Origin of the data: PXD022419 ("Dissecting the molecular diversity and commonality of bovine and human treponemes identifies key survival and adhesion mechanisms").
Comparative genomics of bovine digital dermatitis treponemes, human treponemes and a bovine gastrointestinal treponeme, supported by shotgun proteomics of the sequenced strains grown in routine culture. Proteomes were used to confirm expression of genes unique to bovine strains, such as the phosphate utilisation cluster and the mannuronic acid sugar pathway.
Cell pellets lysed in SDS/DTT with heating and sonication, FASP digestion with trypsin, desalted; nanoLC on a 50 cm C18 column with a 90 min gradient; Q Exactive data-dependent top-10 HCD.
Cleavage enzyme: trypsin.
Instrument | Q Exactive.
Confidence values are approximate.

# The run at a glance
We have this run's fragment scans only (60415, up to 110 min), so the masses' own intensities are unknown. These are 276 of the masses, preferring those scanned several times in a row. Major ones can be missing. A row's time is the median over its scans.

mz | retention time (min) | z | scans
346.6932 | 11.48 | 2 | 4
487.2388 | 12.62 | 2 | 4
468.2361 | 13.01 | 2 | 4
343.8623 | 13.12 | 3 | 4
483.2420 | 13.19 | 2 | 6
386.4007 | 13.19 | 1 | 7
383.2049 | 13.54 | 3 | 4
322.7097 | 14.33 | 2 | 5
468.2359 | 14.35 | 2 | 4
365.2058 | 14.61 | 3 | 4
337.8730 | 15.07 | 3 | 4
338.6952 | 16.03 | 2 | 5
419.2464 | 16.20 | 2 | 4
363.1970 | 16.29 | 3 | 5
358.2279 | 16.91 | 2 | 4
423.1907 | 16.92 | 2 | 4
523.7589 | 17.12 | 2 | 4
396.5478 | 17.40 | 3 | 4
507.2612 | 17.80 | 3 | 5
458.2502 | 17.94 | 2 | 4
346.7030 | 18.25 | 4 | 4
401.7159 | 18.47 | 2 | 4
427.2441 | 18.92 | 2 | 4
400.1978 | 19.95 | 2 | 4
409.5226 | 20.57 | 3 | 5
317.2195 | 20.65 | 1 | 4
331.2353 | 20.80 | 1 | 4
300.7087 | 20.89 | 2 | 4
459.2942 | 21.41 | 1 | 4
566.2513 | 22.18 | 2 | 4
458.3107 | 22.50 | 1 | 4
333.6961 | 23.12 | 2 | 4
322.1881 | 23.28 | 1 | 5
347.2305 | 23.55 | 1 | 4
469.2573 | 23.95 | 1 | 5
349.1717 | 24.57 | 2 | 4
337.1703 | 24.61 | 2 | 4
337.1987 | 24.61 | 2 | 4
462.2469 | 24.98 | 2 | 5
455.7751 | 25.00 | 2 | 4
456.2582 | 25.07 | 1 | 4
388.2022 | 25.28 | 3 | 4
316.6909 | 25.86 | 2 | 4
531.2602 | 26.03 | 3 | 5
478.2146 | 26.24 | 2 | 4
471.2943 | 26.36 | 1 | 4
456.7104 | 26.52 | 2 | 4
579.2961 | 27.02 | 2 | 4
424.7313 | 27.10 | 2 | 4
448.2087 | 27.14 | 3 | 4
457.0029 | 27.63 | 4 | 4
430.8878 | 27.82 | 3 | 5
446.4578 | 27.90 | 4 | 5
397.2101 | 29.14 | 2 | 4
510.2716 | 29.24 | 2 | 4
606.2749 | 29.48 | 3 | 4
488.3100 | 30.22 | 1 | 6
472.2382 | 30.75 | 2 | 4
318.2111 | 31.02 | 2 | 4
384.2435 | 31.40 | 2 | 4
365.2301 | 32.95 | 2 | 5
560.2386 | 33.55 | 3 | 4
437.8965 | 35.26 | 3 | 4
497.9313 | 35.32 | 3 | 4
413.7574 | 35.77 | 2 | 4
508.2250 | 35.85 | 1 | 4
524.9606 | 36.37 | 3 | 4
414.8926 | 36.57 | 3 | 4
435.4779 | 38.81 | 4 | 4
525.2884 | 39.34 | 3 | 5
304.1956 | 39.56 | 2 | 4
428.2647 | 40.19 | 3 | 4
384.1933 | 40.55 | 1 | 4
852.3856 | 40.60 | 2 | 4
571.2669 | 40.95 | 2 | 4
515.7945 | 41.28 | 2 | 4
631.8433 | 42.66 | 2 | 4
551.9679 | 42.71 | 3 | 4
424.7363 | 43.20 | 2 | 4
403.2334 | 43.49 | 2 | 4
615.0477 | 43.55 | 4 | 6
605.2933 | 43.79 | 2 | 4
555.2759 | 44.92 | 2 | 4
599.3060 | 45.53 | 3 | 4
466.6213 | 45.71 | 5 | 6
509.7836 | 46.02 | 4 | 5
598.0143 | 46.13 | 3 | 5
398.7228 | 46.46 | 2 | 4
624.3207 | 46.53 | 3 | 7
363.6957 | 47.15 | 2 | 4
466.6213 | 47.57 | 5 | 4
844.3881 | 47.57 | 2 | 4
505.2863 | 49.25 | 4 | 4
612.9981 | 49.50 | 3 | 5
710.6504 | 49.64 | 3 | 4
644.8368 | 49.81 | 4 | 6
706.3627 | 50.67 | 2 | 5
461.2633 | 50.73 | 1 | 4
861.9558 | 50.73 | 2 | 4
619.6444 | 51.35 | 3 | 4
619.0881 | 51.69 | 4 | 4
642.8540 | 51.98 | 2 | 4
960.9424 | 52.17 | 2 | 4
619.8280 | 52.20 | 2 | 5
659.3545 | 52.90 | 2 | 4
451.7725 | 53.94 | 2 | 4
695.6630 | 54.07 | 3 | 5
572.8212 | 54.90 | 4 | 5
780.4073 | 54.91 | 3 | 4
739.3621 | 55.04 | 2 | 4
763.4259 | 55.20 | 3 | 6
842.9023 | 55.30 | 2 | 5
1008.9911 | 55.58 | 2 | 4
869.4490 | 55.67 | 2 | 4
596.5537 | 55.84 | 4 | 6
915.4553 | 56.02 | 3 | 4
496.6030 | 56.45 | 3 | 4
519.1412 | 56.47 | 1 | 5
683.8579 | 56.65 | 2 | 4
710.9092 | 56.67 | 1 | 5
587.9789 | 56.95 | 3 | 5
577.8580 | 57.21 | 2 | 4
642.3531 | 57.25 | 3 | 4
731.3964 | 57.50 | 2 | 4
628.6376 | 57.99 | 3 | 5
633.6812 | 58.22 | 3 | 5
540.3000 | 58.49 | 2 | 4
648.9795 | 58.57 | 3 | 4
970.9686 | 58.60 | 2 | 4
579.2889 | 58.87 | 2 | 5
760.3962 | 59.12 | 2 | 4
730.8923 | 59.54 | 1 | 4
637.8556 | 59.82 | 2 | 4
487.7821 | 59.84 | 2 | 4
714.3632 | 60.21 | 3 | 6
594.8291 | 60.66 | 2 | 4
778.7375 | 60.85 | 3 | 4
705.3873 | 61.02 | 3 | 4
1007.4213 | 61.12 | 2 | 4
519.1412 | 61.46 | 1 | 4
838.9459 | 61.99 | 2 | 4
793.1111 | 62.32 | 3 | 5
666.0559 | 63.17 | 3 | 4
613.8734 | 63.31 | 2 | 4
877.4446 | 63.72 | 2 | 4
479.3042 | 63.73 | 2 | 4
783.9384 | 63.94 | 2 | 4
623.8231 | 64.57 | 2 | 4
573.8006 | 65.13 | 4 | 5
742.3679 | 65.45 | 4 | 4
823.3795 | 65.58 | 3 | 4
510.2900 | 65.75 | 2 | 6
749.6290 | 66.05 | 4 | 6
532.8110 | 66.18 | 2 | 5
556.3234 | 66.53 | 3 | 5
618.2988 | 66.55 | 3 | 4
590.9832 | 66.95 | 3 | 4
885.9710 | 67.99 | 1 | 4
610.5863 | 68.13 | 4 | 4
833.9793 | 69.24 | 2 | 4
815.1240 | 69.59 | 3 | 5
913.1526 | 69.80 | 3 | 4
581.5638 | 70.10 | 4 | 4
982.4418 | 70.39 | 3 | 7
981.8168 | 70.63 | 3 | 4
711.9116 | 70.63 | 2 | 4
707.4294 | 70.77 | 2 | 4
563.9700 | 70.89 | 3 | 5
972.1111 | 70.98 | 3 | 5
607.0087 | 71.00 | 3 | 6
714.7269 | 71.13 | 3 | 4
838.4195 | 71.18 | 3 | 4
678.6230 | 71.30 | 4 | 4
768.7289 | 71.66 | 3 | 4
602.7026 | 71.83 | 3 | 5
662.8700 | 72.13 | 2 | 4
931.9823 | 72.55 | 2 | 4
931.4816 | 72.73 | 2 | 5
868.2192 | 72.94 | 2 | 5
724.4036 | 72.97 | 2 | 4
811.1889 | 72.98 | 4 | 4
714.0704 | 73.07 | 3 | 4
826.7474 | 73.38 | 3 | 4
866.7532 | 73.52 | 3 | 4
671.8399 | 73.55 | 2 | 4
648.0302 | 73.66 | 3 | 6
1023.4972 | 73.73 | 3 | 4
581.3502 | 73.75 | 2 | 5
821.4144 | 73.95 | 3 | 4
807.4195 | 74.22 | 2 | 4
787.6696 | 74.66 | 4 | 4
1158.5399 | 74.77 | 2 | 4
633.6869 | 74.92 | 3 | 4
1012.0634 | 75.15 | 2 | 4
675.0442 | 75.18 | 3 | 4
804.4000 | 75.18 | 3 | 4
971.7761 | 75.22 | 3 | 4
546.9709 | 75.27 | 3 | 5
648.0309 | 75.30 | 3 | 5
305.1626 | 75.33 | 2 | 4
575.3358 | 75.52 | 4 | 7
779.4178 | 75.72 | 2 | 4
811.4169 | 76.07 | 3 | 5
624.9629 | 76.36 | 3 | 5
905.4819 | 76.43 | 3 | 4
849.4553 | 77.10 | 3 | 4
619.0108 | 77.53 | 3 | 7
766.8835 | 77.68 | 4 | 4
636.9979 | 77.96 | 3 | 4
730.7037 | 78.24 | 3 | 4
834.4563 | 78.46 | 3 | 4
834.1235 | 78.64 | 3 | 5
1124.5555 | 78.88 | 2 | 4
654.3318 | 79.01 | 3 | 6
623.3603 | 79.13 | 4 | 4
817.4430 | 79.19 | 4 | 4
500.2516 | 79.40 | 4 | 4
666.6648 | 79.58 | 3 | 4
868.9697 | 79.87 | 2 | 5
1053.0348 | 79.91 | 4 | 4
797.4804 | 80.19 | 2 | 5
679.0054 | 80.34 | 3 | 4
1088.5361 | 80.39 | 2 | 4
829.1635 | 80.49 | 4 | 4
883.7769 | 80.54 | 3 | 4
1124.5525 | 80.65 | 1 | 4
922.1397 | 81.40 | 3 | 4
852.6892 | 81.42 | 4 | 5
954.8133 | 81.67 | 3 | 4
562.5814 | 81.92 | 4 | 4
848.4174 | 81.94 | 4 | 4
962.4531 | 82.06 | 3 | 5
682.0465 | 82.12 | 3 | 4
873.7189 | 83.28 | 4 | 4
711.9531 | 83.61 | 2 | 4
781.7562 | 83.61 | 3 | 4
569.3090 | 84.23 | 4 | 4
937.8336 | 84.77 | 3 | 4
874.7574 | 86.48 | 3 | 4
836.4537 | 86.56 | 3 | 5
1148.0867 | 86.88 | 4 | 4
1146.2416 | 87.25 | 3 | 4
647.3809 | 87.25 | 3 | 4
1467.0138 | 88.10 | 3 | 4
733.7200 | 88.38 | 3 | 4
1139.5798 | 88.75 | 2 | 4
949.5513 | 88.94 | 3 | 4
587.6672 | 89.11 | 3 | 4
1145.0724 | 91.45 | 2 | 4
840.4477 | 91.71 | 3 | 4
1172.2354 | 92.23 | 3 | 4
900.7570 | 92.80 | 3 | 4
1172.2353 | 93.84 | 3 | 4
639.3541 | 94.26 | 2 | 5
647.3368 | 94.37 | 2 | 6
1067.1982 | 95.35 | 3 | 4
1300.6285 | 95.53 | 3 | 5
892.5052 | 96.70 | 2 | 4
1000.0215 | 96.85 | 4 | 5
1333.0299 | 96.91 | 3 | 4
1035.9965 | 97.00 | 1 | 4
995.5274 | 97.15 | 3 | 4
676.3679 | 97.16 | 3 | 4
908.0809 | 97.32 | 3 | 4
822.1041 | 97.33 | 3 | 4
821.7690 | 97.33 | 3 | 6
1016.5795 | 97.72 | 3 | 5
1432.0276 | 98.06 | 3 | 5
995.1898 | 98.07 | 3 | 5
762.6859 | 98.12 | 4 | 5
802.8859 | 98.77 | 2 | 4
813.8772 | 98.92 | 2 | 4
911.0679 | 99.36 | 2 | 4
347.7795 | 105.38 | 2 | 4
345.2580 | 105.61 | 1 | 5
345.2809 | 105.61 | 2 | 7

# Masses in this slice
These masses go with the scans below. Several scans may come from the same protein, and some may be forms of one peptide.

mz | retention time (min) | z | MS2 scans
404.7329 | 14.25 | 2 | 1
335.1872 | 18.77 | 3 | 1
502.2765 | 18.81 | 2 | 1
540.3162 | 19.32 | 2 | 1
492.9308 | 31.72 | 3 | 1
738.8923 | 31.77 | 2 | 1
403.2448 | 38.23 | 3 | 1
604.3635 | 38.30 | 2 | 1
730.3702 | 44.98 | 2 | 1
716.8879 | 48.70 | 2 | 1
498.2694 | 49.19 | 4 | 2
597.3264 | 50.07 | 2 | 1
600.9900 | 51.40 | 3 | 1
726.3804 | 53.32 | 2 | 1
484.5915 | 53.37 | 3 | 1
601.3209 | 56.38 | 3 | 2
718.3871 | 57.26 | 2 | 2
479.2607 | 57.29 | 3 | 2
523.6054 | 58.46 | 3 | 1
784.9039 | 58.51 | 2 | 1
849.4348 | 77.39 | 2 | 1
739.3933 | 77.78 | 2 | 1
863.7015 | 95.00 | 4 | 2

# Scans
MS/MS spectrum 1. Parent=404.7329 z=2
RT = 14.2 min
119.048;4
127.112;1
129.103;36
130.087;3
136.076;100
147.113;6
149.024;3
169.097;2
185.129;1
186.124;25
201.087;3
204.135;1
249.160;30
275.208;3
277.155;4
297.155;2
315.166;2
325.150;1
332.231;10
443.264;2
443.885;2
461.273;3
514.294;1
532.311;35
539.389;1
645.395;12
Matched peaks: immonium Y = 136.076 | y1-H2O = 129.103 | y5 = 532.311 | a2 = 249.160 | int(GK) = 186.124 | y6 = 645.395 | y3 = 332.231 | y1 = 147.113 | b2 = 277.155 | y2 = 275.208 | y4 = 461.273 | y1-NH3 = 130.087 | int(AE) = 201.087 | y4-H2O = 443.264 | int(EGK) = 315.166 | int(EGK-H2O) = 297.155 | int(LA) = 185.129 | y5-H2O = 514.294
Proposed sequence: YLAEGKK - 99%
From: (R)-2-hydroxyglutaryl-CoA dehydratase subunit beta (hgdB, A0A0B7GRP3, Treponema phagedenis)

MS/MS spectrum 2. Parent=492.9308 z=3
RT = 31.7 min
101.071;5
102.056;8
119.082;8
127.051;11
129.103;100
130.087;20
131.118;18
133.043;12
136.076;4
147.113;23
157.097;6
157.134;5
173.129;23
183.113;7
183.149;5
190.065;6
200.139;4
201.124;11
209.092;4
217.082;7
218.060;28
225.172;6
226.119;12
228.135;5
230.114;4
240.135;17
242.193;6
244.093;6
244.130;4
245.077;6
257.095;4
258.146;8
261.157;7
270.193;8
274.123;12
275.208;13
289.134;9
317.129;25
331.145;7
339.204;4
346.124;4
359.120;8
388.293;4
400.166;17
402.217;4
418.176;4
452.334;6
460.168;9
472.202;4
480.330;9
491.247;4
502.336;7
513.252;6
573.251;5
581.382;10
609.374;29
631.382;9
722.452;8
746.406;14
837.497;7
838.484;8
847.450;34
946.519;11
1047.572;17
Matched peaks: y1-H2O = 129.103 | y7 = 847.450 | int(C(+57.02)GV) = 317.129 | y1 = 147.113 | y1-NH3 = 130.087 | y9 = 1047.572 | int(GVT-H2O) = 240.135 | y6 = 746.406 | y2 = 275.208 | immonium C(cam) = 133.043 | b2 = 274.123 | y8 = 946.519 | y5 = 631.382 | int(TDEN) = 460.168 | int(GVT) = 258.146 | int(DEN) = 359.120 | immonium E = 102.056 | b3 = 331.145 | y4 = 502.336 | b5-H2O = 513.252 | int(C(+57.02)GVT) = 418.176 | int(DENL) = 472.202 | y3 = 388.293 | int(TDE) = 346.124
Proposed sequence: IC(+57.02)GVTVTDENLKK - 99%
From: (R)-2-hydroxyglutaryl-CoA dehydratase subunit beta (hgdB, A0A0B7GRP3, Treponema phagedenis)

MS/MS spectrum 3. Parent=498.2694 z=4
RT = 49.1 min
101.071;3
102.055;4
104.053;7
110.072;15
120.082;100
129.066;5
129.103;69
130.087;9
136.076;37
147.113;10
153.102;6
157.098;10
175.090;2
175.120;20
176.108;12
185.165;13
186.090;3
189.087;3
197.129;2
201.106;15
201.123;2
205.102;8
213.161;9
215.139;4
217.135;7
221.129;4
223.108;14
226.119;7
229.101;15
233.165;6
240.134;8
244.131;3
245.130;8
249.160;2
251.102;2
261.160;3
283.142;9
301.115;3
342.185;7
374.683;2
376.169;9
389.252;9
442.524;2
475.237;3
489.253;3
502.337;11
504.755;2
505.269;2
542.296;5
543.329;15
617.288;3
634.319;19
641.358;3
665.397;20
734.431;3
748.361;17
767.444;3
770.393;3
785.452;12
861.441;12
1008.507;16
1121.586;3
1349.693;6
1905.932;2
Matched peaks: immonium F = 120.082 | a2 = 129.103 | y1 = 175.120 | y5 = 634.319 | y6 = 748.361 | y8 = 1008.507 | int(PM) = 229.101 | immonium H = 110.072 | int(PM-CO) = 201.106 | y7 = 861.441 | b2 = 157.098 | int(MI) = 245.130 | int(MI-CO) = 217.135 | immonium M = 104.053 | int(IPM) = 342.185 | int(IF-CO) = 233.165 | y11 = 1349.693 | int(GA) = 129.066 | y9 = 1121.586 | b7 = 641.358 | immonium Q = 101.071 | int(IF) = 261.160 | int(GAGD) = 301.115 | y5-NH3 = 617.288 | int(DK) = 244.131 | int(PMIF) = 489.253 | y8++ = 504.755 | y6++ = 374.683
Proposed sequence: VGAGDKIPMIFLNHGQHR - 90%
From: (R)-2-hydroxyglutaryl-CoA dehydratase subunit beta (hgdB, A0A0B7GRP3, Treponema phagedenis)

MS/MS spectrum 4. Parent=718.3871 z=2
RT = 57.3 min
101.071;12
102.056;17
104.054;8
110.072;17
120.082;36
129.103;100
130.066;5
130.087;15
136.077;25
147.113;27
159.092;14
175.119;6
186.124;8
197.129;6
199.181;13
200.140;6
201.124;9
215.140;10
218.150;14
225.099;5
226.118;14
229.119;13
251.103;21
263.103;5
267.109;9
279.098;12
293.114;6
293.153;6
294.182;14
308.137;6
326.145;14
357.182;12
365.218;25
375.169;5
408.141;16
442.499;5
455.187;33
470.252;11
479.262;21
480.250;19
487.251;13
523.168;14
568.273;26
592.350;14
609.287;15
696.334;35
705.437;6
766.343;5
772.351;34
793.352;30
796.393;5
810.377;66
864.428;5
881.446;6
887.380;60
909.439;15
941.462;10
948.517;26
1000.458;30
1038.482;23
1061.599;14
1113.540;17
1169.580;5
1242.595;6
Matched peaks: y1-H2O = 129.103 | immonium F = 120.082 | y1 = 147.113 | y8 = 948.517 | y4 = 479.262 | immonium E = 102.056 | y1-NH3 = 130.087 | y5 = 592.350 | y9 = 1061.599 | y2 = 294.182 | immonium Q = 101.071 | immonium M = 104.054 | y6 = 705.437 | b3 = 375.169
Proposed sequence: MDKINELLGQFK - 99%
From: (R)-2-hydroxyglutaryl-CoA dehydratase subunit beta (hgdB, A0A0B7GRP3, Treponema phagedenis)
Likely interfering peptide: TSHELQNVELIDYEDFAK, charge 3, m/z 717.68; its peaks: y2 = 218.150 | b3 = 326.145 | y3 = 365.218 | b4 = 455.187 | y4 = 480.250 | b5 = 568.273 | y5 = 609.287 | b6 = 696.334 | y6 = 772.351 | b7 = 810.377 | y7 = 887.380 | b8 = 909.439 | y8 = 1000.458 | b9 = 1038.482 | y10 = 1242.595

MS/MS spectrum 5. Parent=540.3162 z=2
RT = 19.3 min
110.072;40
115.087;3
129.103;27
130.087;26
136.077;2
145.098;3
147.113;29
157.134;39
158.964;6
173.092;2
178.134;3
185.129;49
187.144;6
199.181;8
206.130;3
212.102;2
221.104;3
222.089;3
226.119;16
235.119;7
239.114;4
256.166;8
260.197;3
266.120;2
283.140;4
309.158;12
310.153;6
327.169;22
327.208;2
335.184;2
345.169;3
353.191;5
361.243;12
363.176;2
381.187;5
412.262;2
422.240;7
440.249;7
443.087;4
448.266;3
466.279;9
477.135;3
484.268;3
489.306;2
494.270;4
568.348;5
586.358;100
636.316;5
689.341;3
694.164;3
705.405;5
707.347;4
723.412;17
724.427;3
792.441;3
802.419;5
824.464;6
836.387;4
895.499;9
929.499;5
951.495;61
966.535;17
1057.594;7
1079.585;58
Matched peaks: y5 = 586.358 | b2 = 185.129 | immonium H = 110.072 | a2 = 157.134 | y1 = 147.113 | y1-H2O = 129.103 | y1-NH3 = 130.087 | int(PQT) = 327.169 | y9 = 966.535 | y6 = 723.412 | int(PQ) = 226.119 | int(PQT-H2O) = 309.158 | y3 = 361.243 | y8 = 895.499 | a5 = 466.279 | b3 = 256.166 | int(PQTI) = 440.249 | int(HP) = 235.119 | int(ATH) = 310.153 | y7 = 824.464 | b8-H2O = 802.419 | y5-H2O = 568.348 | int(AATH) = 381.187 | y6-H2O = 705.405 | b5 = 494.270 | int(TH) = 239.114 | y2 = 260.197 | int(TH-H2O) = 221.104 | int(AT-CO) = 145.098 | int(AT) = 173.092 | y4 = 489.306 | int(HPQ) = 363.176
Proposed sequence: LAATHPQTIK - 99%
From: (R)-2-hydroxyglutaryl-CoA dehydratase subunit beta (hgdB, A0A0B7GRP3, Treponema phagedenis)

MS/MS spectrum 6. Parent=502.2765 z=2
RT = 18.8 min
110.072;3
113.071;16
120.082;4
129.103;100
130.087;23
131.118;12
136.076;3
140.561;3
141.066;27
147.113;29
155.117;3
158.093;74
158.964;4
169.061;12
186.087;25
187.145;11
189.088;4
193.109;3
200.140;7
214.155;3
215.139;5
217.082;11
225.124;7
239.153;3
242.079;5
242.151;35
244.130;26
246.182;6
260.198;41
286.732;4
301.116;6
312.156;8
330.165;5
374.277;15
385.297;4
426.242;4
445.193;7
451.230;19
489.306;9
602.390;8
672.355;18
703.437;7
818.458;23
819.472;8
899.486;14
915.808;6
Matched peaks: y1-H2O = 129.103 | a2 = 158.093 | y1 = 147.113 | b2 = 186.087 | y1-NH3 = 130.087 | y7 = 818.458 | y3 = 374.277 | b2-NH3 = 169.061 | y4 = 489.306 | int(DTL-H2O) = 312.156 | y5 = 602.390 | y6 = 703.437 | int(DTLD) = 445.193 | y2 = 246.182 | b3 = 301.116 | int(DTL) = 330.165
Proposed sequence: NADTLDKVK - 99%
From: TrkA N-terminal domain protein (FUT82_11410, A0A0B7GW98, Treponema phagedenis)

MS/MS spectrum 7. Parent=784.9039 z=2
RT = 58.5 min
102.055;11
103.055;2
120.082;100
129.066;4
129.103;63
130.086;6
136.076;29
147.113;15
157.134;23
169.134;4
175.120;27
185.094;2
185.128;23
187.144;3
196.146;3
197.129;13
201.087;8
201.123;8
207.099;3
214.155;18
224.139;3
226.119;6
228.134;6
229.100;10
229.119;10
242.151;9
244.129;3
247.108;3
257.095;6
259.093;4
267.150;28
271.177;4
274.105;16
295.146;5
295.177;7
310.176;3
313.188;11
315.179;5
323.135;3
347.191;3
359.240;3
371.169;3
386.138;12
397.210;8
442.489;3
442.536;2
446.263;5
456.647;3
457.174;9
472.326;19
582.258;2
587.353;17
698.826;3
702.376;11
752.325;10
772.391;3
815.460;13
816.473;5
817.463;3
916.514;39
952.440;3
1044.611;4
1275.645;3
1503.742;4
Matched peaks: immonium F = 120.082 | y8 = 916.514 | a2 = 267.150 | y1 = 175.120 | y4 = 472.326 | y5 = 587.353 | y7 = 815.460 | y6 = 702.376 | b2 = 295.146 | y2-NH3 = 271.177 | y9 = 1044.611 | y3 = 359.240
Proposed sequence: FFDDKTIDDLALR - 99%
From: TrkA N-terminal domain protein (FUT82_11410, A0A0B7GW98, Treponema phagedenis)

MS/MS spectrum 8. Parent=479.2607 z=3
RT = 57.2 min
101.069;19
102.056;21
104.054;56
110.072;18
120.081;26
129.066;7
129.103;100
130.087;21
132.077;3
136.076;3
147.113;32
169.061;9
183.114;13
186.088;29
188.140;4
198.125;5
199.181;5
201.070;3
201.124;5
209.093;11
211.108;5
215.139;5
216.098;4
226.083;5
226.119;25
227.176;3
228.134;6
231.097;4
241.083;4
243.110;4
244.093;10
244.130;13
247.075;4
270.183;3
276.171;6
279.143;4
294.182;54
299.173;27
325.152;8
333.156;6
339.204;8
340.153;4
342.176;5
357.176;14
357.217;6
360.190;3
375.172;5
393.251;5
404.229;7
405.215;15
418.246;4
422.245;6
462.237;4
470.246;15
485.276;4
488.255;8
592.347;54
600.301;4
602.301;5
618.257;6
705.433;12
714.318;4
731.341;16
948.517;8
The same neutral mass as scan 4, at another charge and at about the same time. Recurring here: scan 4's b3, y1, y2, y5, y6 and y8.
Matched peaks: y1-H2O = 129.103 | immonium M = 104.054 | y5 = 592.347 | y2 = 294.182 | y1 = 147.113 | int(GQ) = 186.088 | int(LGQ) = 299.173 | immonium F = 120.081 | y1-NH3 = 130.087 | immonium E = 102.056 | b6 = 731.341 | b4-H2O = 470.246 | y3-NH3 = 405.215 | int(INE) = 357.176 | int(DK) = 244.130 | y6 = 705.433 | int(NE) = 244.093 | y8 = 948.517 | b4 = 488.255 | y3-H2O = 404.229 | int(IN) = 228.134 | y3 = 422.245 | int(GQF) = 333.156 | y2-H2O = 276.171 | int(NE-H2O) = 226.083 | b3 = 375.172 | b5 = 602.301 | int(LL-CO) = 199.181 | int(NE-CO) = 216.098 | y4-NH3 = 462.237 | b2 = 247.075 | b6-NH3 = 714.318 | int(KINE) = 485.276 | int(LL) = 227.176
Proposed sequence: MDKINELLGQFK - 99%
From: (R)-2-hydroxyglutaryl-CoA dehydratase subunit beta (hgdB, A0A0B7GRP3, Treponema phagedenis)

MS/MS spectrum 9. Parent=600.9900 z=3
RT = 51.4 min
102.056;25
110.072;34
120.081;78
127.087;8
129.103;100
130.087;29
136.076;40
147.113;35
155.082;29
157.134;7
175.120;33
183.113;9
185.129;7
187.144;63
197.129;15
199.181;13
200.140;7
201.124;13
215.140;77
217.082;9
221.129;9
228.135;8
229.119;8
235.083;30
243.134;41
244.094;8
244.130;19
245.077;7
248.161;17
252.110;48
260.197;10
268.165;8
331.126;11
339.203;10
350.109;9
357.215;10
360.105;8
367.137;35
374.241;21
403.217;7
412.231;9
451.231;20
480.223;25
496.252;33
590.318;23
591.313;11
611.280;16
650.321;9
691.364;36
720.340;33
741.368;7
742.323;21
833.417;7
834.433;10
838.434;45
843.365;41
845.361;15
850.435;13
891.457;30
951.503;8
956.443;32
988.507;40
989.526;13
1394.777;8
Matched peaks: y1-H2O = 129.103 | immonium F = 120.081 | b2 = 252.110 | y7 = 838.434 | y6 = 691.364 | y1 = 147.113 | b3 = 367.137 | immonium H = 110.072 | b6-NH3 = 720.340 | b2-NH3 = 235.083 | y1-NH3 = 130.087 | immonium E = 102.056 | b4 = 480.223 | y5 = 590.318 | y3 = 374.241 | int(SEN) = 331.126 | y2 = 260.197 | y3-NH3 = 357.215 | b3-NH3 = 350.109 | b7-NH3 = 833.417
Proposed sequence: NHDIKELIFTSENLK - 99%
From: TrkA N-terminal domain protein (FUT82_11410, A0A0B7GW98, Treponema phagedenis)
Likely interfering peptide: LEIDEDKITMDSSFR, charge 3, m/z 600.29; its peaks: y1 = 175.120 | b2 = 243.134 | y4 = 496.252 | y5 = 611.280 | y6 = 742.323 | y7 = 843.365

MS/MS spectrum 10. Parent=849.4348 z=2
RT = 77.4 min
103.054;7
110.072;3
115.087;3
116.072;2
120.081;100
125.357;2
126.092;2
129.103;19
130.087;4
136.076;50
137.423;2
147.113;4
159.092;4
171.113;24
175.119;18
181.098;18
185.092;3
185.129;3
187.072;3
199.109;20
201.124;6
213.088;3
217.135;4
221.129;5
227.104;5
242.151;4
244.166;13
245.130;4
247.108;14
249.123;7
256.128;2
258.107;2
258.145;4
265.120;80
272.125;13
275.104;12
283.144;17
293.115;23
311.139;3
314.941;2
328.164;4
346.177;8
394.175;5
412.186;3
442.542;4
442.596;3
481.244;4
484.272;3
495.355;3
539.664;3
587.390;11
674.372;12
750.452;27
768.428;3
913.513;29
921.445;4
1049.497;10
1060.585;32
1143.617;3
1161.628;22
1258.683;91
Matched peaks: immonium F = 120.081 | y10 = 1258.683 | a2 = 265.120 | immonium Y = 136.076 | y8 = 1060.585 | y7 = 913.513 | y6 = 750.452 | int(PT-CO) = 171.113 | b2 = 293.115 | y9 = 1161.628 | int(PT) = 199.109 | int(PT-H2O) = 181.098 | y1 = 175.119 | int(YF-CO) = 283.144 | b2-H2O = 275.104 | y5 = 587.390 | int(FPT) = 346.177 | int(TF) = 249.123 | int(SL) = 201.124 | int(TF-CO) = 221.129 | int(FPT-H2O) = 328.164 | int(FP-CO) = 217.135 | int(FP) = 245.130 | y9-H2O = 1143.617 | int(YF) = 311.139 | a3 = 412.186
Proposed sequence: EYFPTFYYSLVLR - 99%
From: (R)-2-hydroxyglutaryl-CoA dehydratase subunit beta (hgdB, A0A0B7GRP3, Treponema phagedenis)

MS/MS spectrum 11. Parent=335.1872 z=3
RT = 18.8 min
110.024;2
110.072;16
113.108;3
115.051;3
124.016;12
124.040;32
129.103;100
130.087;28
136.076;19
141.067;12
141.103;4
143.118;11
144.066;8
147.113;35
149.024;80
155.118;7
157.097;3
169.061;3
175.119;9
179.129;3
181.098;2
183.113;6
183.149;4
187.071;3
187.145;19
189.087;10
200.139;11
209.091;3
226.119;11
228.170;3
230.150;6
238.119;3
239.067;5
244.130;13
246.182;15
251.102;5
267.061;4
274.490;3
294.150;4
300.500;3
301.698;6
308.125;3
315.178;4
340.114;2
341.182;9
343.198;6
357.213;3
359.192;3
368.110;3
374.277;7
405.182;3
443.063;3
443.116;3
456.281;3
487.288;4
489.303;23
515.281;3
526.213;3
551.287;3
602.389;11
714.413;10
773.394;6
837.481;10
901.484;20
Same neutral mass as scan 6, in a different charge state and at about the same time. The peaks in common include that scan's y1, y2, y3, y4 and y5.
Matched peaks: y1-H2O = 129.103 | y1 = 147.113 | y1-NH3 = 130.087 | y4 = 489.303 | y2 = 246.182 | y5 = 602.389 | y3 = 374.277 | y5++ = 301.698 | y3-NH3++ = 179.129 | b2-NH3 = 169.061 | y2-H2O = 228.170
Proposed sequence: NADTLDKVK - 99%
From: TrkA N-terminal domain protein (FUT82_11410, A0A0B7GW98, Treponema phagedenis)

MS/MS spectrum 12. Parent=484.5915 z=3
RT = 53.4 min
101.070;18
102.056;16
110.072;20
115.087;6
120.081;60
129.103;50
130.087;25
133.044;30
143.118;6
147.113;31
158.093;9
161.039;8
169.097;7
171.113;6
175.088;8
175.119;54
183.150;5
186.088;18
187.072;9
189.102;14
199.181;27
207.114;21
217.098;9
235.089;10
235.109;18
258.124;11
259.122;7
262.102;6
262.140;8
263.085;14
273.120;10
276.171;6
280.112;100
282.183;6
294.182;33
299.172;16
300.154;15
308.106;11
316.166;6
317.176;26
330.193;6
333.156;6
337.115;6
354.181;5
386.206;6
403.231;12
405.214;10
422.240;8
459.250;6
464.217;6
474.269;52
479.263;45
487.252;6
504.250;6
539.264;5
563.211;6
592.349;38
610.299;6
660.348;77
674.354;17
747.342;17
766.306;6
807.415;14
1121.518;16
Compared with scan 8, the neutral mass is about 15.99 Da heavier. The peaks in common include scan 8's y1, y2, y3 and y5. Shifted by that mass: that scan's b4 to 504.250, b6 to 747.342.
Matched peaks: immonium F = 120.081 | y1-H2O = 129.103 | y4 = 479.263 | y5 = 592.349 | y2 = 294.182 | y1 = 147.113 | y1-NH3 = 130.087 | immonium Q = 101.070 | b6 = 747.342 | immonium E = 102.056 | int(LGQ) = 299.172 | y3-NH3 = 405.214 | y3 = 422.240 | b8++ = 487.252 | b4 = 504.250 | int(GQF) = 333.156 | y2-H2O = 276.171
Proposed sequence: M(+15.99)DKINELLGQFK - 99%
From: (R)-2-hydroxyglutaryl-CoA dehydratase subunit beta (hgdB, A0A0B7GRP3, Treponema phagedenis)
Likely interfering peptide: C(+57.02)FWALDR, charge 2, m/z 484.23; its peaks: y1 = 175.119 | b2 = 308.106 | y3 = 403.231 | y4 = 474.269 | y5 = 660.348 | y6 = 807.415

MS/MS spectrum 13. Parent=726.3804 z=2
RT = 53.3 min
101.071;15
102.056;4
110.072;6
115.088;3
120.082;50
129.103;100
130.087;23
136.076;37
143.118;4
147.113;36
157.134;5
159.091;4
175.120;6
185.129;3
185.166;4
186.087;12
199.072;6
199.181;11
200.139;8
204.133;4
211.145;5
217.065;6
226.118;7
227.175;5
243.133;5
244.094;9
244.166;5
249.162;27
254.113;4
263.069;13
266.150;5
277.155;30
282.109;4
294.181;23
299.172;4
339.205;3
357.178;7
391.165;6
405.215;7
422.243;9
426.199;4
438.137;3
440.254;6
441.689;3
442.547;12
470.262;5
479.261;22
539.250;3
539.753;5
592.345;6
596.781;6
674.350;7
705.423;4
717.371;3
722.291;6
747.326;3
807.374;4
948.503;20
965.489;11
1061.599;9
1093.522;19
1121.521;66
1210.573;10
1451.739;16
Same neutral mass as scan 12, at another charge and at about the same time. Recurring here: that scan's y1, y2, y3, y4 and y5.
Matched peaks: y1-H2O = 129.103 | immonium F = 120.082 | y1 = 147.113 | y2-NH3 = 277.155 | y2 = 294.181 | y1-NH3 = 130.087 | y4 = 479.261 | immonium Q = 101.071 | b2 = 263.069 | y9 = 1061.599 | y3 = 422.243 | y3-NH3 = 405.215 | int(INE) = 357.178 | y5 = 592.345 | b2-CH4SO = 199.072 | b3 = 391.165 | int(INEL) = 470.262 | y6 = 705.423 | immonium E = 102.056 | int(LGQ) = 299.172 | precursor-H2O++ = 717.371
Proposed sequence: M(+15.99)DKINELLGQFK - 90%
From: (R)-2-hydroxyglutaryl-CoA dehydratase subunit beta (hgdB, A0A0B7GRP3, Treponema phagedenis)

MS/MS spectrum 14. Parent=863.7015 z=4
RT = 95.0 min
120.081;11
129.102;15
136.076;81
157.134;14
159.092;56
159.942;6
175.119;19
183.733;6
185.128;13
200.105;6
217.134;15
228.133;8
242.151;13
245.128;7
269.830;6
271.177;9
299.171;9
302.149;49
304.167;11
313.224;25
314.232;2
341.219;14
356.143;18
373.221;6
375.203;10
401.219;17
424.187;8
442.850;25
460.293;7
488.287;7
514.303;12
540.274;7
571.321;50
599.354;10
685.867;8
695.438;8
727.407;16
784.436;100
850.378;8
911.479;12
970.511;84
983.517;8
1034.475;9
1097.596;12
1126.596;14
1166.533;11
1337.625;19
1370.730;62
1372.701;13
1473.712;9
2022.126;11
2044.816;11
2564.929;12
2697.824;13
Matched peaks: y8 = 784.436 | y9 = 970.511 | immonium Y = 136.076 | y13 = 1370.730 | immonium W = 159.092 | y5 = 571.321 | int(PFG) = 302.149 | a4 = 313.224 | b12 = 1337.625 | y1 = 175.119 | int(PEE) = 356.143 | int(GVFP) = 401.219 | y7 = 727.407 | int(FP-CO) = 217.134 | y11 = 1126.596 | b4 = 341.219 | a2 = 157.134 | b3 = 242.151 | b2 = 185.128 | y4 = 514.303 | b8 = 911.479 | y2 = 304.167 | immonium F = 120.081 | int(AAGV) = 299.171 | int(AGV) = 228.133 | y13++ = 685.867 | int(PYY) = 424.187 | b5 = 488.287 | a5 = 460.293 | int(FP) = 245.128 | int(AAG) = 200.105
Proposed sequence: AIGVFPYYAPEEIAYAAGVVPFGVWGGVGPIER - 90%
From: (R)-2-hydroxyglutaryl-CoA dehydratase subunit beta (hgdB, A0A0B7GRP3, Treponema phagedenis)

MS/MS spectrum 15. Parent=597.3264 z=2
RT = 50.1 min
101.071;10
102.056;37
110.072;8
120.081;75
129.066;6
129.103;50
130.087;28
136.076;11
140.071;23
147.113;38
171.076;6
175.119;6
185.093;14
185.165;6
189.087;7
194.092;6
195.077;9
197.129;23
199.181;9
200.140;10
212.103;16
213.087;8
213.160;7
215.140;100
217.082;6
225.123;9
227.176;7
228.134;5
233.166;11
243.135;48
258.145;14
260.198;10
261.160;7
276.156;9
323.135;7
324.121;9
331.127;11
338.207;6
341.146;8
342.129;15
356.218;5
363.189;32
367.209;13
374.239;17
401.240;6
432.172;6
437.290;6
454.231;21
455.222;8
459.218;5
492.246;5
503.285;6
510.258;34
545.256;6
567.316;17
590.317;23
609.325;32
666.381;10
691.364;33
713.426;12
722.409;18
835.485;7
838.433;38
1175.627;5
Compared with scan 9, the neutral mass is about 607.31 Da lighter. The peaks in common include that scan's y1, y2, y3, y5 and y7.
Matched peaks: a2 = 215.140 | immonium F = 120.081 | y1-H2O = 129.103 | b2 = 243.135 | y7 = 838.433 | y1 = 147.113 | a1 = 102.056 | b6 = 691.364 | y1-NH3 = 130.087 | y5 = 590.317 | y3 = 374.239 | int(IF-CO) = 233.166 | int(SEN) = 331.127 | int(NL-CO) = 200.140 | y2 = 260.198 | b2-H2O = 225.123 | int(LI-CO) = 199.181 | int(TS) = 189.087 | int(LI) = 227.176 | int(IF) = 261.160 | int(TSEN) = 432.172 | int(TS-H2O) = 171.076 | b4 = 503.285 | b3-H2O = 338.207 | int(SE) = 217.082 | int(NL) = 228.134 | b3 = 356.218
Proposed sequence: ELIFTSENLK - 99%
From: TrkA N-terminal domain protein (FUT82_11410, A0A0B7GW98, Treponema phagedenis)
Likely interfering peptide: QTELIVFSEK, charge 2, m/z 597.32; its peaks: y2 = 276.156 | y3 = 363.189 | y4 = 510.258 | y5 = 609.325 | y6 = 722.409

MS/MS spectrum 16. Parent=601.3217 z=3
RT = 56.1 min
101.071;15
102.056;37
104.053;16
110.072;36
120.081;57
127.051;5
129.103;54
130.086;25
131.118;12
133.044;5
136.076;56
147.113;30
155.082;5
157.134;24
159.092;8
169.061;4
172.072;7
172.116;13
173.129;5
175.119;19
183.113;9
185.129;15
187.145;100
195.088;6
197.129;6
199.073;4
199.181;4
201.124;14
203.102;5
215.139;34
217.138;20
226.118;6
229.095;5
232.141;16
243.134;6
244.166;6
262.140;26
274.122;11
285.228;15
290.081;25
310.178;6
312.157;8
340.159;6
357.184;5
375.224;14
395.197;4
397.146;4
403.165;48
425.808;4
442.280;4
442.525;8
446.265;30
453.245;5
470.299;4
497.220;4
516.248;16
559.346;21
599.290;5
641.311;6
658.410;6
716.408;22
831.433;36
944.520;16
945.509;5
Matched peaks: y1-H2O = 129.103 | b3 = 403.165 | immonium E = 102.056 | y1 = 147.113 | y4 = 446.265 | y2 = 262.140 | y1-NH3 = 130.086 | y5 = 559.346 | b4 = 516.248 | y3 = 375.224 | b2 = 274.122 | int(GGG) = 172.072 | y6 = 658.410 | immonium C(cam) = 133.044 | int(GGN) = 229.095
Proposed sequence: IC(+57.02)EILTEGGGNVIAIDK - 99%
From: TrkA N-terminal domain protein (FUT82_11410, A0A0B7GW98, Treponema phagedenis)

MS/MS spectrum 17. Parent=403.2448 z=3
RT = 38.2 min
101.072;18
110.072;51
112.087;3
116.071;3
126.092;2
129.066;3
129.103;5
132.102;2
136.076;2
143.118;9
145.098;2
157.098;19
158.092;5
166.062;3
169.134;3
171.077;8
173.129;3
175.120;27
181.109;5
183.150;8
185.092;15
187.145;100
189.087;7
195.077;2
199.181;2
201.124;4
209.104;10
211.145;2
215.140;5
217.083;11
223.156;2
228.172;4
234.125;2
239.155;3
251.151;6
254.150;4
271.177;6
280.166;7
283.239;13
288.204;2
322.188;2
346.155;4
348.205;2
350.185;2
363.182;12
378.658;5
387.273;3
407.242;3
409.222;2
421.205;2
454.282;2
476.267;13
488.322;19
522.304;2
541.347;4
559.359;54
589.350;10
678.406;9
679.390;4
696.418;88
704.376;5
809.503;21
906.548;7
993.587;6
Matched peaks: a2 = 187.145 | y6 = 696.418 | y5 = 559.359 | immonium H = 110.072 | y1 = 175.120 | y7 = 809.503 | y4 = 488.322 | int(SP-CO) = 157.098 | int(SP) = 185.092 | int(HA) = 209.104 | y6-H2O = 678.406 | int(PL-CO) = 183.150 | y8 = 906.548 | y2-NH3 = 271.177 | int(LH) = 251.151 | y9 = 993.587 | b2 = 215.140 | int(HA-CO) = 181.109 | y1-NH3 = 158.092 | int(IS) = 201.124 | y6-NH3 = 679.390 | y5-H2O = 541.347 | immonium R-NH3 = 112.087 | int(IS-CO) = 173.129 | y3 = 387.273 | y2 = 288.204 | int(HATV) = 409.222 | int(LHA) = 322.188 | int(PLH) = 348.205 | int(LH-CO) = 223.156 | int(PL) = 211.145
Proposed sequence: TISPLHATVLR - 99%
From: TrkA N-terminal domain protein (FUT82_11410, A0A0B7GW98, Treponema phagedenis)
Likely interfering peptide: TDLIGMR, charge 2, m/z 403.22; its peaks: b2 = 217.083 | y3 = 363.182 | y4 = 476.267 | y5 = 589.350 | y6 = 704.376

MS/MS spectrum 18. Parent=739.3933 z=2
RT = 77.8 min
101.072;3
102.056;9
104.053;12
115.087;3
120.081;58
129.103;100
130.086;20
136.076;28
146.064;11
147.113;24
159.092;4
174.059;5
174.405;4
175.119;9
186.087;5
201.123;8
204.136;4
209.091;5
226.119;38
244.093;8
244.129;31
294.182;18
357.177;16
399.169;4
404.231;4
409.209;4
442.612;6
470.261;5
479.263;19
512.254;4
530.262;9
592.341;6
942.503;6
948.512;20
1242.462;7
Relative to scan 8, the neutral mass is about 42.01 Da heavier. Recurring here: that scan's y1, y2, y5 and y8. Shifted by that mass: that scan's b4 to 530.262.
Matched peaks: y1-H2O = 129.103 | immonium F = 120.081 | int(DK) = 244.129 | y1 = 147.113 | y8 = 948.512 | y1-NH3 = 130.086 | y4 = 479.263 | y2 = 294.182 | int(INE) = 357.177 | immonium M = 104.053 | a1 = 146.064 | immonium E = 102.056 | b4 = 530.262 | int(NE) = 244.093 | y5 = 592.341 | int(INEL) = 470.261 | b1 = 174.059 | int(GQ) = 186.087 | b3-H2O = 399.169 | y3-H2O = 404.231 | b4-H2O = 512.254 | immonium Q = 101.072
Proposed sequence: (+42.01)-MDKINELLGQFK - 99%
From: (R)-2-hydroxyglutaryl-CoA dehydratase subunit beta (hgdB, A0A0B7GRP3, Treponema phagedenis)

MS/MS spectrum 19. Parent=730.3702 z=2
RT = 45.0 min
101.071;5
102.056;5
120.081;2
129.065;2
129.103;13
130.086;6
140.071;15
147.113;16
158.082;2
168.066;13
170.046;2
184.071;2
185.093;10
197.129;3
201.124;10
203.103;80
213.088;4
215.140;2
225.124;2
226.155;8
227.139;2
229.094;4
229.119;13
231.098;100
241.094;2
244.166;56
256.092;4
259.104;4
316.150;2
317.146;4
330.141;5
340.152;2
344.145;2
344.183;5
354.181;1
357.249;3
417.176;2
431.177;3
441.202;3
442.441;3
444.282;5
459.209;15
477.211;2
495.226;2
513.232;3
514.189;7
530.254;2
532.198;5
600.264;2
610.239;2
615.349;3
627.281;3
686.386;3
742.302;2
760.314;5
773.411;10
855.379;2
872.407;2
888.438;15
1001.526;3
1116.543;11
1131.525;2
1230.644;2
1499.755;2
Matched peaks: b2 = 231.098 | a2 = 203.103 | y2 = 244.166 | y1 = 147.113 | b4 = 459.209 | y9 = 888.438 | int(ID) = 229.119 | y1-H2O = 129.103 | y11 = 1116.543 | int(SI) = 201.124 | y8 = 773.411 | y2-H2O = 226.155 | y1-NH3 = 130.086 | y4 = 444.282 | b3 = 344.183 | immonium E = 102.056 | int(AG-CO) = 101.071 | int(SAGN) = 330.141 | b2-H2O = 213.088 | int(GNS) = 259.104 | y7 = 686.386 | b4-H2O = 441.202 | y3 = 357.249 | y10 = 1001.526 | int(DIDS) = 431.177 | y6 = 615.349 | int(DID) = 344.145 | int(IDS) = 316.150 | int(GNS-H2O) = 241.094 | y2-NH3 = 227.139 | int(AG) = 129.065
Proposed sequence: TEIDIDSAGNSIPK - 99%
From: TrkA N-terminal domain protein (FUT82_11410, A0A0B7GW98, Treponema phagedenis)

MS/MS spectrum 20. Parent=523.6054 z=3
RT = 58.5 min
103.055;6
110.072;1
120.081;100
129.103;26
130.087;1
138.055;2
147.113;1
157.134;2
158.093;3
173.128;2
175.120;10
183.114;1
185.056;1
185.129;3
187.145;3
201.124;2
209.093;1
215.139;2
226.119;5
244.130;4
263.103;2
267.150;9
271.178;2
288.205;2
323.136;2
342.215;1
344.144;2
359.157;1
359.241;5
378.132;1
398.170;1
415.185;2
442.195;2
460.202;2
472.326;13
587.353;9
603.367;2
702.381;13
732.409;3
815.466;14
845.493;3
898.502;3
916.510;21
The same neutral mass as scan 7, at another charge and at about the same time. The peaks in common include scan 7's y1, y3, y4, y5, y6, y7 and y8.
Matched peaks: immonium F = 120.081 | y8 = 916.510 | y7 = 815.466 | y6 = 702.381 | y4 = 472.326 | y1 = 175.120 | a2 = 267.150 | y5 = 587.353 | y3 = 359.241 | int(DK) = 244.130 | int(LA) = 185.129 | int(TI-CO) = 187.145 | y8-H2O = 898.502 | y1-NH3 = 158.093 | int(TI) = 215.139 | int(DDKT) = 460.202 | int(IDD) = 344.144 | y2 = 288.205 | int(DDLA) = 415.185 | y2-NH3 = 271.178 | int(LA-CO) = 157.134 | int(FD) = 263.103 | y3-NH3 = 342.215 | int(DDK) = 359.157 | int(FDD) = 378.132
Proposed sequence: FFDDKTIDDLALR - 99%
From: TrkA N-terminal domain protein (FUT82_11410, A0A0B7GW98, Treponema phagedenis)

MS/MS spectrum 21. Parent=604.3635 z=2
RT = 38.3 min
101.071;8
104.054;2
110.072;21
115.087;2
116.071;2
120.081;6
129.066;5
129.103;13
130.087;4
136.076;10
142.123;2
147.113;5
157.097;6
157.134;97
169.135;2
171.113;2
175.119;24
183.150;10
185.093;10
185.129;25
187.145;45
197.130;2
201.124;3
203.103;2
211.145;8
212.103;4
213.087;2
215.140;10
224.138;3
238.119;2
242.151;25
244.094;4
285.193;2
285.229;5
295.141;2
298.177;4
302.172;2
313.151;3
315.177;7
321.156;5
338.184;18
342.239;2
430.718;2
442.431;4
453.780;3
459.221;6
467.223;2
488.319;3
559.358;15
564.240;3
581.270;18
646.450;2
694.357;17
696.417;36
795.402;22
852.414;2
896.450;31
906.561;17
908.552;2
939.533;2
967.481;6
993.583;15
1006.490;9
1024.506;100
The same neutral mass as scan 17, at another charge and at about the same time. Recurring here: that scan's b2, y1, y4, y5, y6, y8 and y9.
Matched peaks: a2 = 187.145 | y6 = 696.417 | y1 = 175.119 | immonium H = 110.072 | y8 = 906.561 | y9 = 993.583 | y5 = 559.358 | b2 = 215.140 | int(ISP) = 298.177 | y4 = 488.319 | y8++ = 453.780 | b3 = 302.172 | b2-H2O = 197.130
Proposed sequence: TISPLHATVLR - 99%
From: TrkA N-terminal domain protein (FUT82_11410, A0A0B7GW98, Treponema phagedenis)
Likely interfering peptide: AIGATTLNEYR, charge 2, m/z 604.82; its peaks: b2 = 185.129 | b3 = 242.151 | y2 = 338.184 | y3 = 467.223 | y4 = 581.270 | y5 = 694.357 | y6 = 795.402 | y7 = 896.450 | y8 = 967.481 | y9 = 1024.506

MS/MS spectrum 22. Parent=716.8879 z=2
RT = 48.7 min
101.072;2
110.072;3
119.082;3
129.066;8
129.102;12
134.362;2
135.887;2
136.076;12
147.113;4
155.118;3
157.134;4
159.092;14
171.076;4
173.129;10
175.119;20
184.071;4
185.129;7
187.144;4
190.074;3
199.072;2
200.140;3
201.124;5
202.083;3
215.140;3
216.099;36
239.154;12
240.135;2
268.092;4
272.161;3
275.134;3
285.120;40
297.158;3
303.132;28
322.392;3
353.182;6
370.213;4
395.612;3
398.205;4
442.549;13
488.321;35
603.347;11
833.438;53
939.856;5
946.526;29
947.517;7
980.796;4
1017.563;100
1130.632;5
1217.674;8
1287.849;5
Matched peaks: y9 = 1017.563 | y7 = 833.438 | b3-H2O = 285.120 | b2 = 216.099 | y4 = 488.321 | y8 = 946.526 | b3 = 303.132 | y1 = 175.119 | y5 = 603.347 | int(SI-CO) = 173.129 | y11 = 1217.674 | int(IA) = 185.129 | int(SI) = 201.124 | y10 = 1130.632 | b4-H2O = 398.205 | int(IA-CO) = 157.134 | int(NS-H2O) = 184.071 | int(IT-CO) = 187.144 | a3 = 275.134 | int(SIA) = 272.161 | int(IT) = 215.140 | int(NS) = 202.083 | b2-NH3 = 199.072
Proposed sequence: TNSIAITEDVTIR - 99%
From: TrkA N-terminal domain protein (FUT82_11410, A0A0B7GW98, Treponema phagedenis)

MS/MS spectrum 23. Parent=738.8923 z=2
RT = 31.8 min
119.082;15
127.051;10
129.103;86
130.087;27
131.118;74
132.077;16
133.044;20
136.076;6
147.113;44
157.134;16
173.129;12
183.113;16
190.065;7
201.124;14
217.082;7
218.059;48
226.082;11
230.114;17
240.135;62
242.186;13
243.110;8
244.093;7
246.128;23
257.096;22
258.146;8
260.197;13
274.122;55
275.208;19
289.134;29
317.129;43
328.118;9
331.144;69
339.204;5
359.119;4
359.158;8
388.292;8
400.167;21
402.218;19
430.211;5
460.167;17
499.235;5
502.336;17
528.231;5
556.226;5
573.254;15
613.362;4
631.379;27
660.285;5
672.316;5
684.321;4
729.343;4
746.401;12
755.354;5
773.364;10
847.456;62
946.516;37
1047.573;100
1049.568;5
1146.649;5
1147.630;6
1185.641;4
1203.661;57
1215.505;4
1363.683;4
Same neutral mass as scan 2, in a different charge state and at about the same time. The peaks in common include scan 2's y2, y3, y4, y5, y6, y7, y8 and y9.
Matched peaks: y9 = 1047.573 | y1-H2O = 129.103 | b3 = 331.144 | int(GVT-H2O) = 240.135 | y7 = 847.456 | y11 = 1203.661 | b2 = 274.122 | int(C(+57.02)G) = 218.059 | y1 = 147.113 | int(C(+57.02)GV) = 317.129 | y8 = 946.516 | y5 = 631.379 | y1-NH3 = 130.087 | a2 = 246.128 | immonium C(cam) = 133.044 | y2 = 275.208 | a4 = 402.218 | y4 = 502.336 | int(TDEN) = 460.167 | int(VT-H2O) = 183.113 | int(VT) = 201.124 | int(LK) = 242.186 | int(VT-CO) = 173.129 | y6 = 746.401 | int(EN-H2O) = 226.082 | y3 = 388.292 | int(GVT) = 258.146 | int(TD) = 217.082 | int(EN) = 244.093 | int(C(+57.02)G-CO) = 190.065 | y10 = 1146.649 | b4 = 430.211 | y12 = 1363.683 | int(DEN) = 359.119 | y11-H2O = 1185.641 | y5-H2O = 613.362
Proposed sequence: IC(+57.02)GVTVTDENLKK - 99%
From: (R)-2-hydroxyglutaryl-CoA dehydratase subunit beta (hgdB, A0A0B7GRP3, Treponema phagedenis)

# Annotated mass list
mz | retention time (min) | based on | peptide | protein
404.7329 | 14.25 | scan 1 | YLAEGKK | hgdB
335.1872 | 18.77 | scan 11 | NADTLDKVK | TrkA N-terminal domain protein (A0A0B7GW98)
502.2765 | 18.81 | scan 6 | NADTLDKVK | TrkA N-terminal domain protein (A0A0B7GW98)
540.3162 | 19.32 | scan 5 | LAATHPQTIK | hgdB
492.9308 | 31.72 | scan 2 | IC(+57.02)GVTVTDENLKK | hgdB
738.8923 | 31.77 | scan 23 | IC(+57.02)GVTVTDENLKK | hgdB
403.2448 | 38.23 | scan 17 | TISPLHATVLR | TrkA N-terminal domain protein (A0A0B7GW98)
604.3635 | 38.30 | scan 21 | TISPLHATVLR | TrkA N-terminal domain protein (A0A0B7GW98)
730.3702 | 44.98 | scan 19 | TEIDIDSAGNSIPK | TrkA N-terminal domain protein (A0A0B7GW98)
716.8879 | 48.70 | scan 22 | TNSIAITEDVTIR | TrkA N-terminal domain protein (A0A0B7GW98)
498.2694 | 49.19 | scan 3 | VGAGDKIPMIFLNHGQHR | hgdB
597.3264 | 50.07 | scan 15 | ELIFTSENLK | TrkA N-terminal domain protein (A0A0B7GW98)
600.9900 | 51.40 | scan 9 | NHDIKELIFTSENLK | TrkA N-terminal domain protein (A0A0B7GW98)
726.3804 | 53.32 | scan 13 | M(+15.99)DKINELLGQFK | hgdB
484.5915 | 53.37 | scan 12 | M(+15.99)DKINELLGQFK | hgdB
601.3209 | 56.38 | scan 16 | IC(+57.02)EILTEGGGNVIAIDK | TrkA N-terminal domain protein (A0A0B7GW98)
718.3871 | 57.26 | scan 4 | MDKINELLGQFK | hgdB
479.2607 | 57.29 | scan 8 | MDKINELLGQFK | hgdB
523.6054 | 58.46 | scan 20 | FFDDKTIDDLALR | TrkA N-terminal domain protein (A0A0B7GW98)
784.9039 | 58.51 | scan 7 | FFDDKTIDDLALR | TrkA N-terminal domain protein (A0A0B7GW98)
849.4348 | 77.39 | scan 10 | EYFPTFYYSLVLR | hgdB
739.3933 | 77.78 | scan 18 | (+42.01)-MDKINELLGQFK | hgdB
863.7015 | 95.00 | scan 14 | AIGVFPYYAPEEIAYAAGVVPFGVWGGVGPIER | hgdB

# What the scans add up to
- Scans 1, 2, 3, 4, 5, 8, 10, 12, 13, 14, 18 and 23: 7 peptides of (R)-2-hydroxyglutaryl-CoA dehydratase subunit beta (hgdB, A0A0B7GRP3, Treponema phagedenis). These scans cover residues 1-12, 25-64, 67-79, 113-130, 153-165 and 183-192 of its 382 residues.
- Scans 6, 7, 9, 11, 15, 16, 17, 19, 20, 21 and 22: 8 peptides of TrkA N-terminal domain protein (FUT82_11410, A0A0B7GW98, Treponema phagedenis). These scans cover residues 19-44, 102-112, 140-152, 159-171, 184-197 and 221-235 of its 235 residues.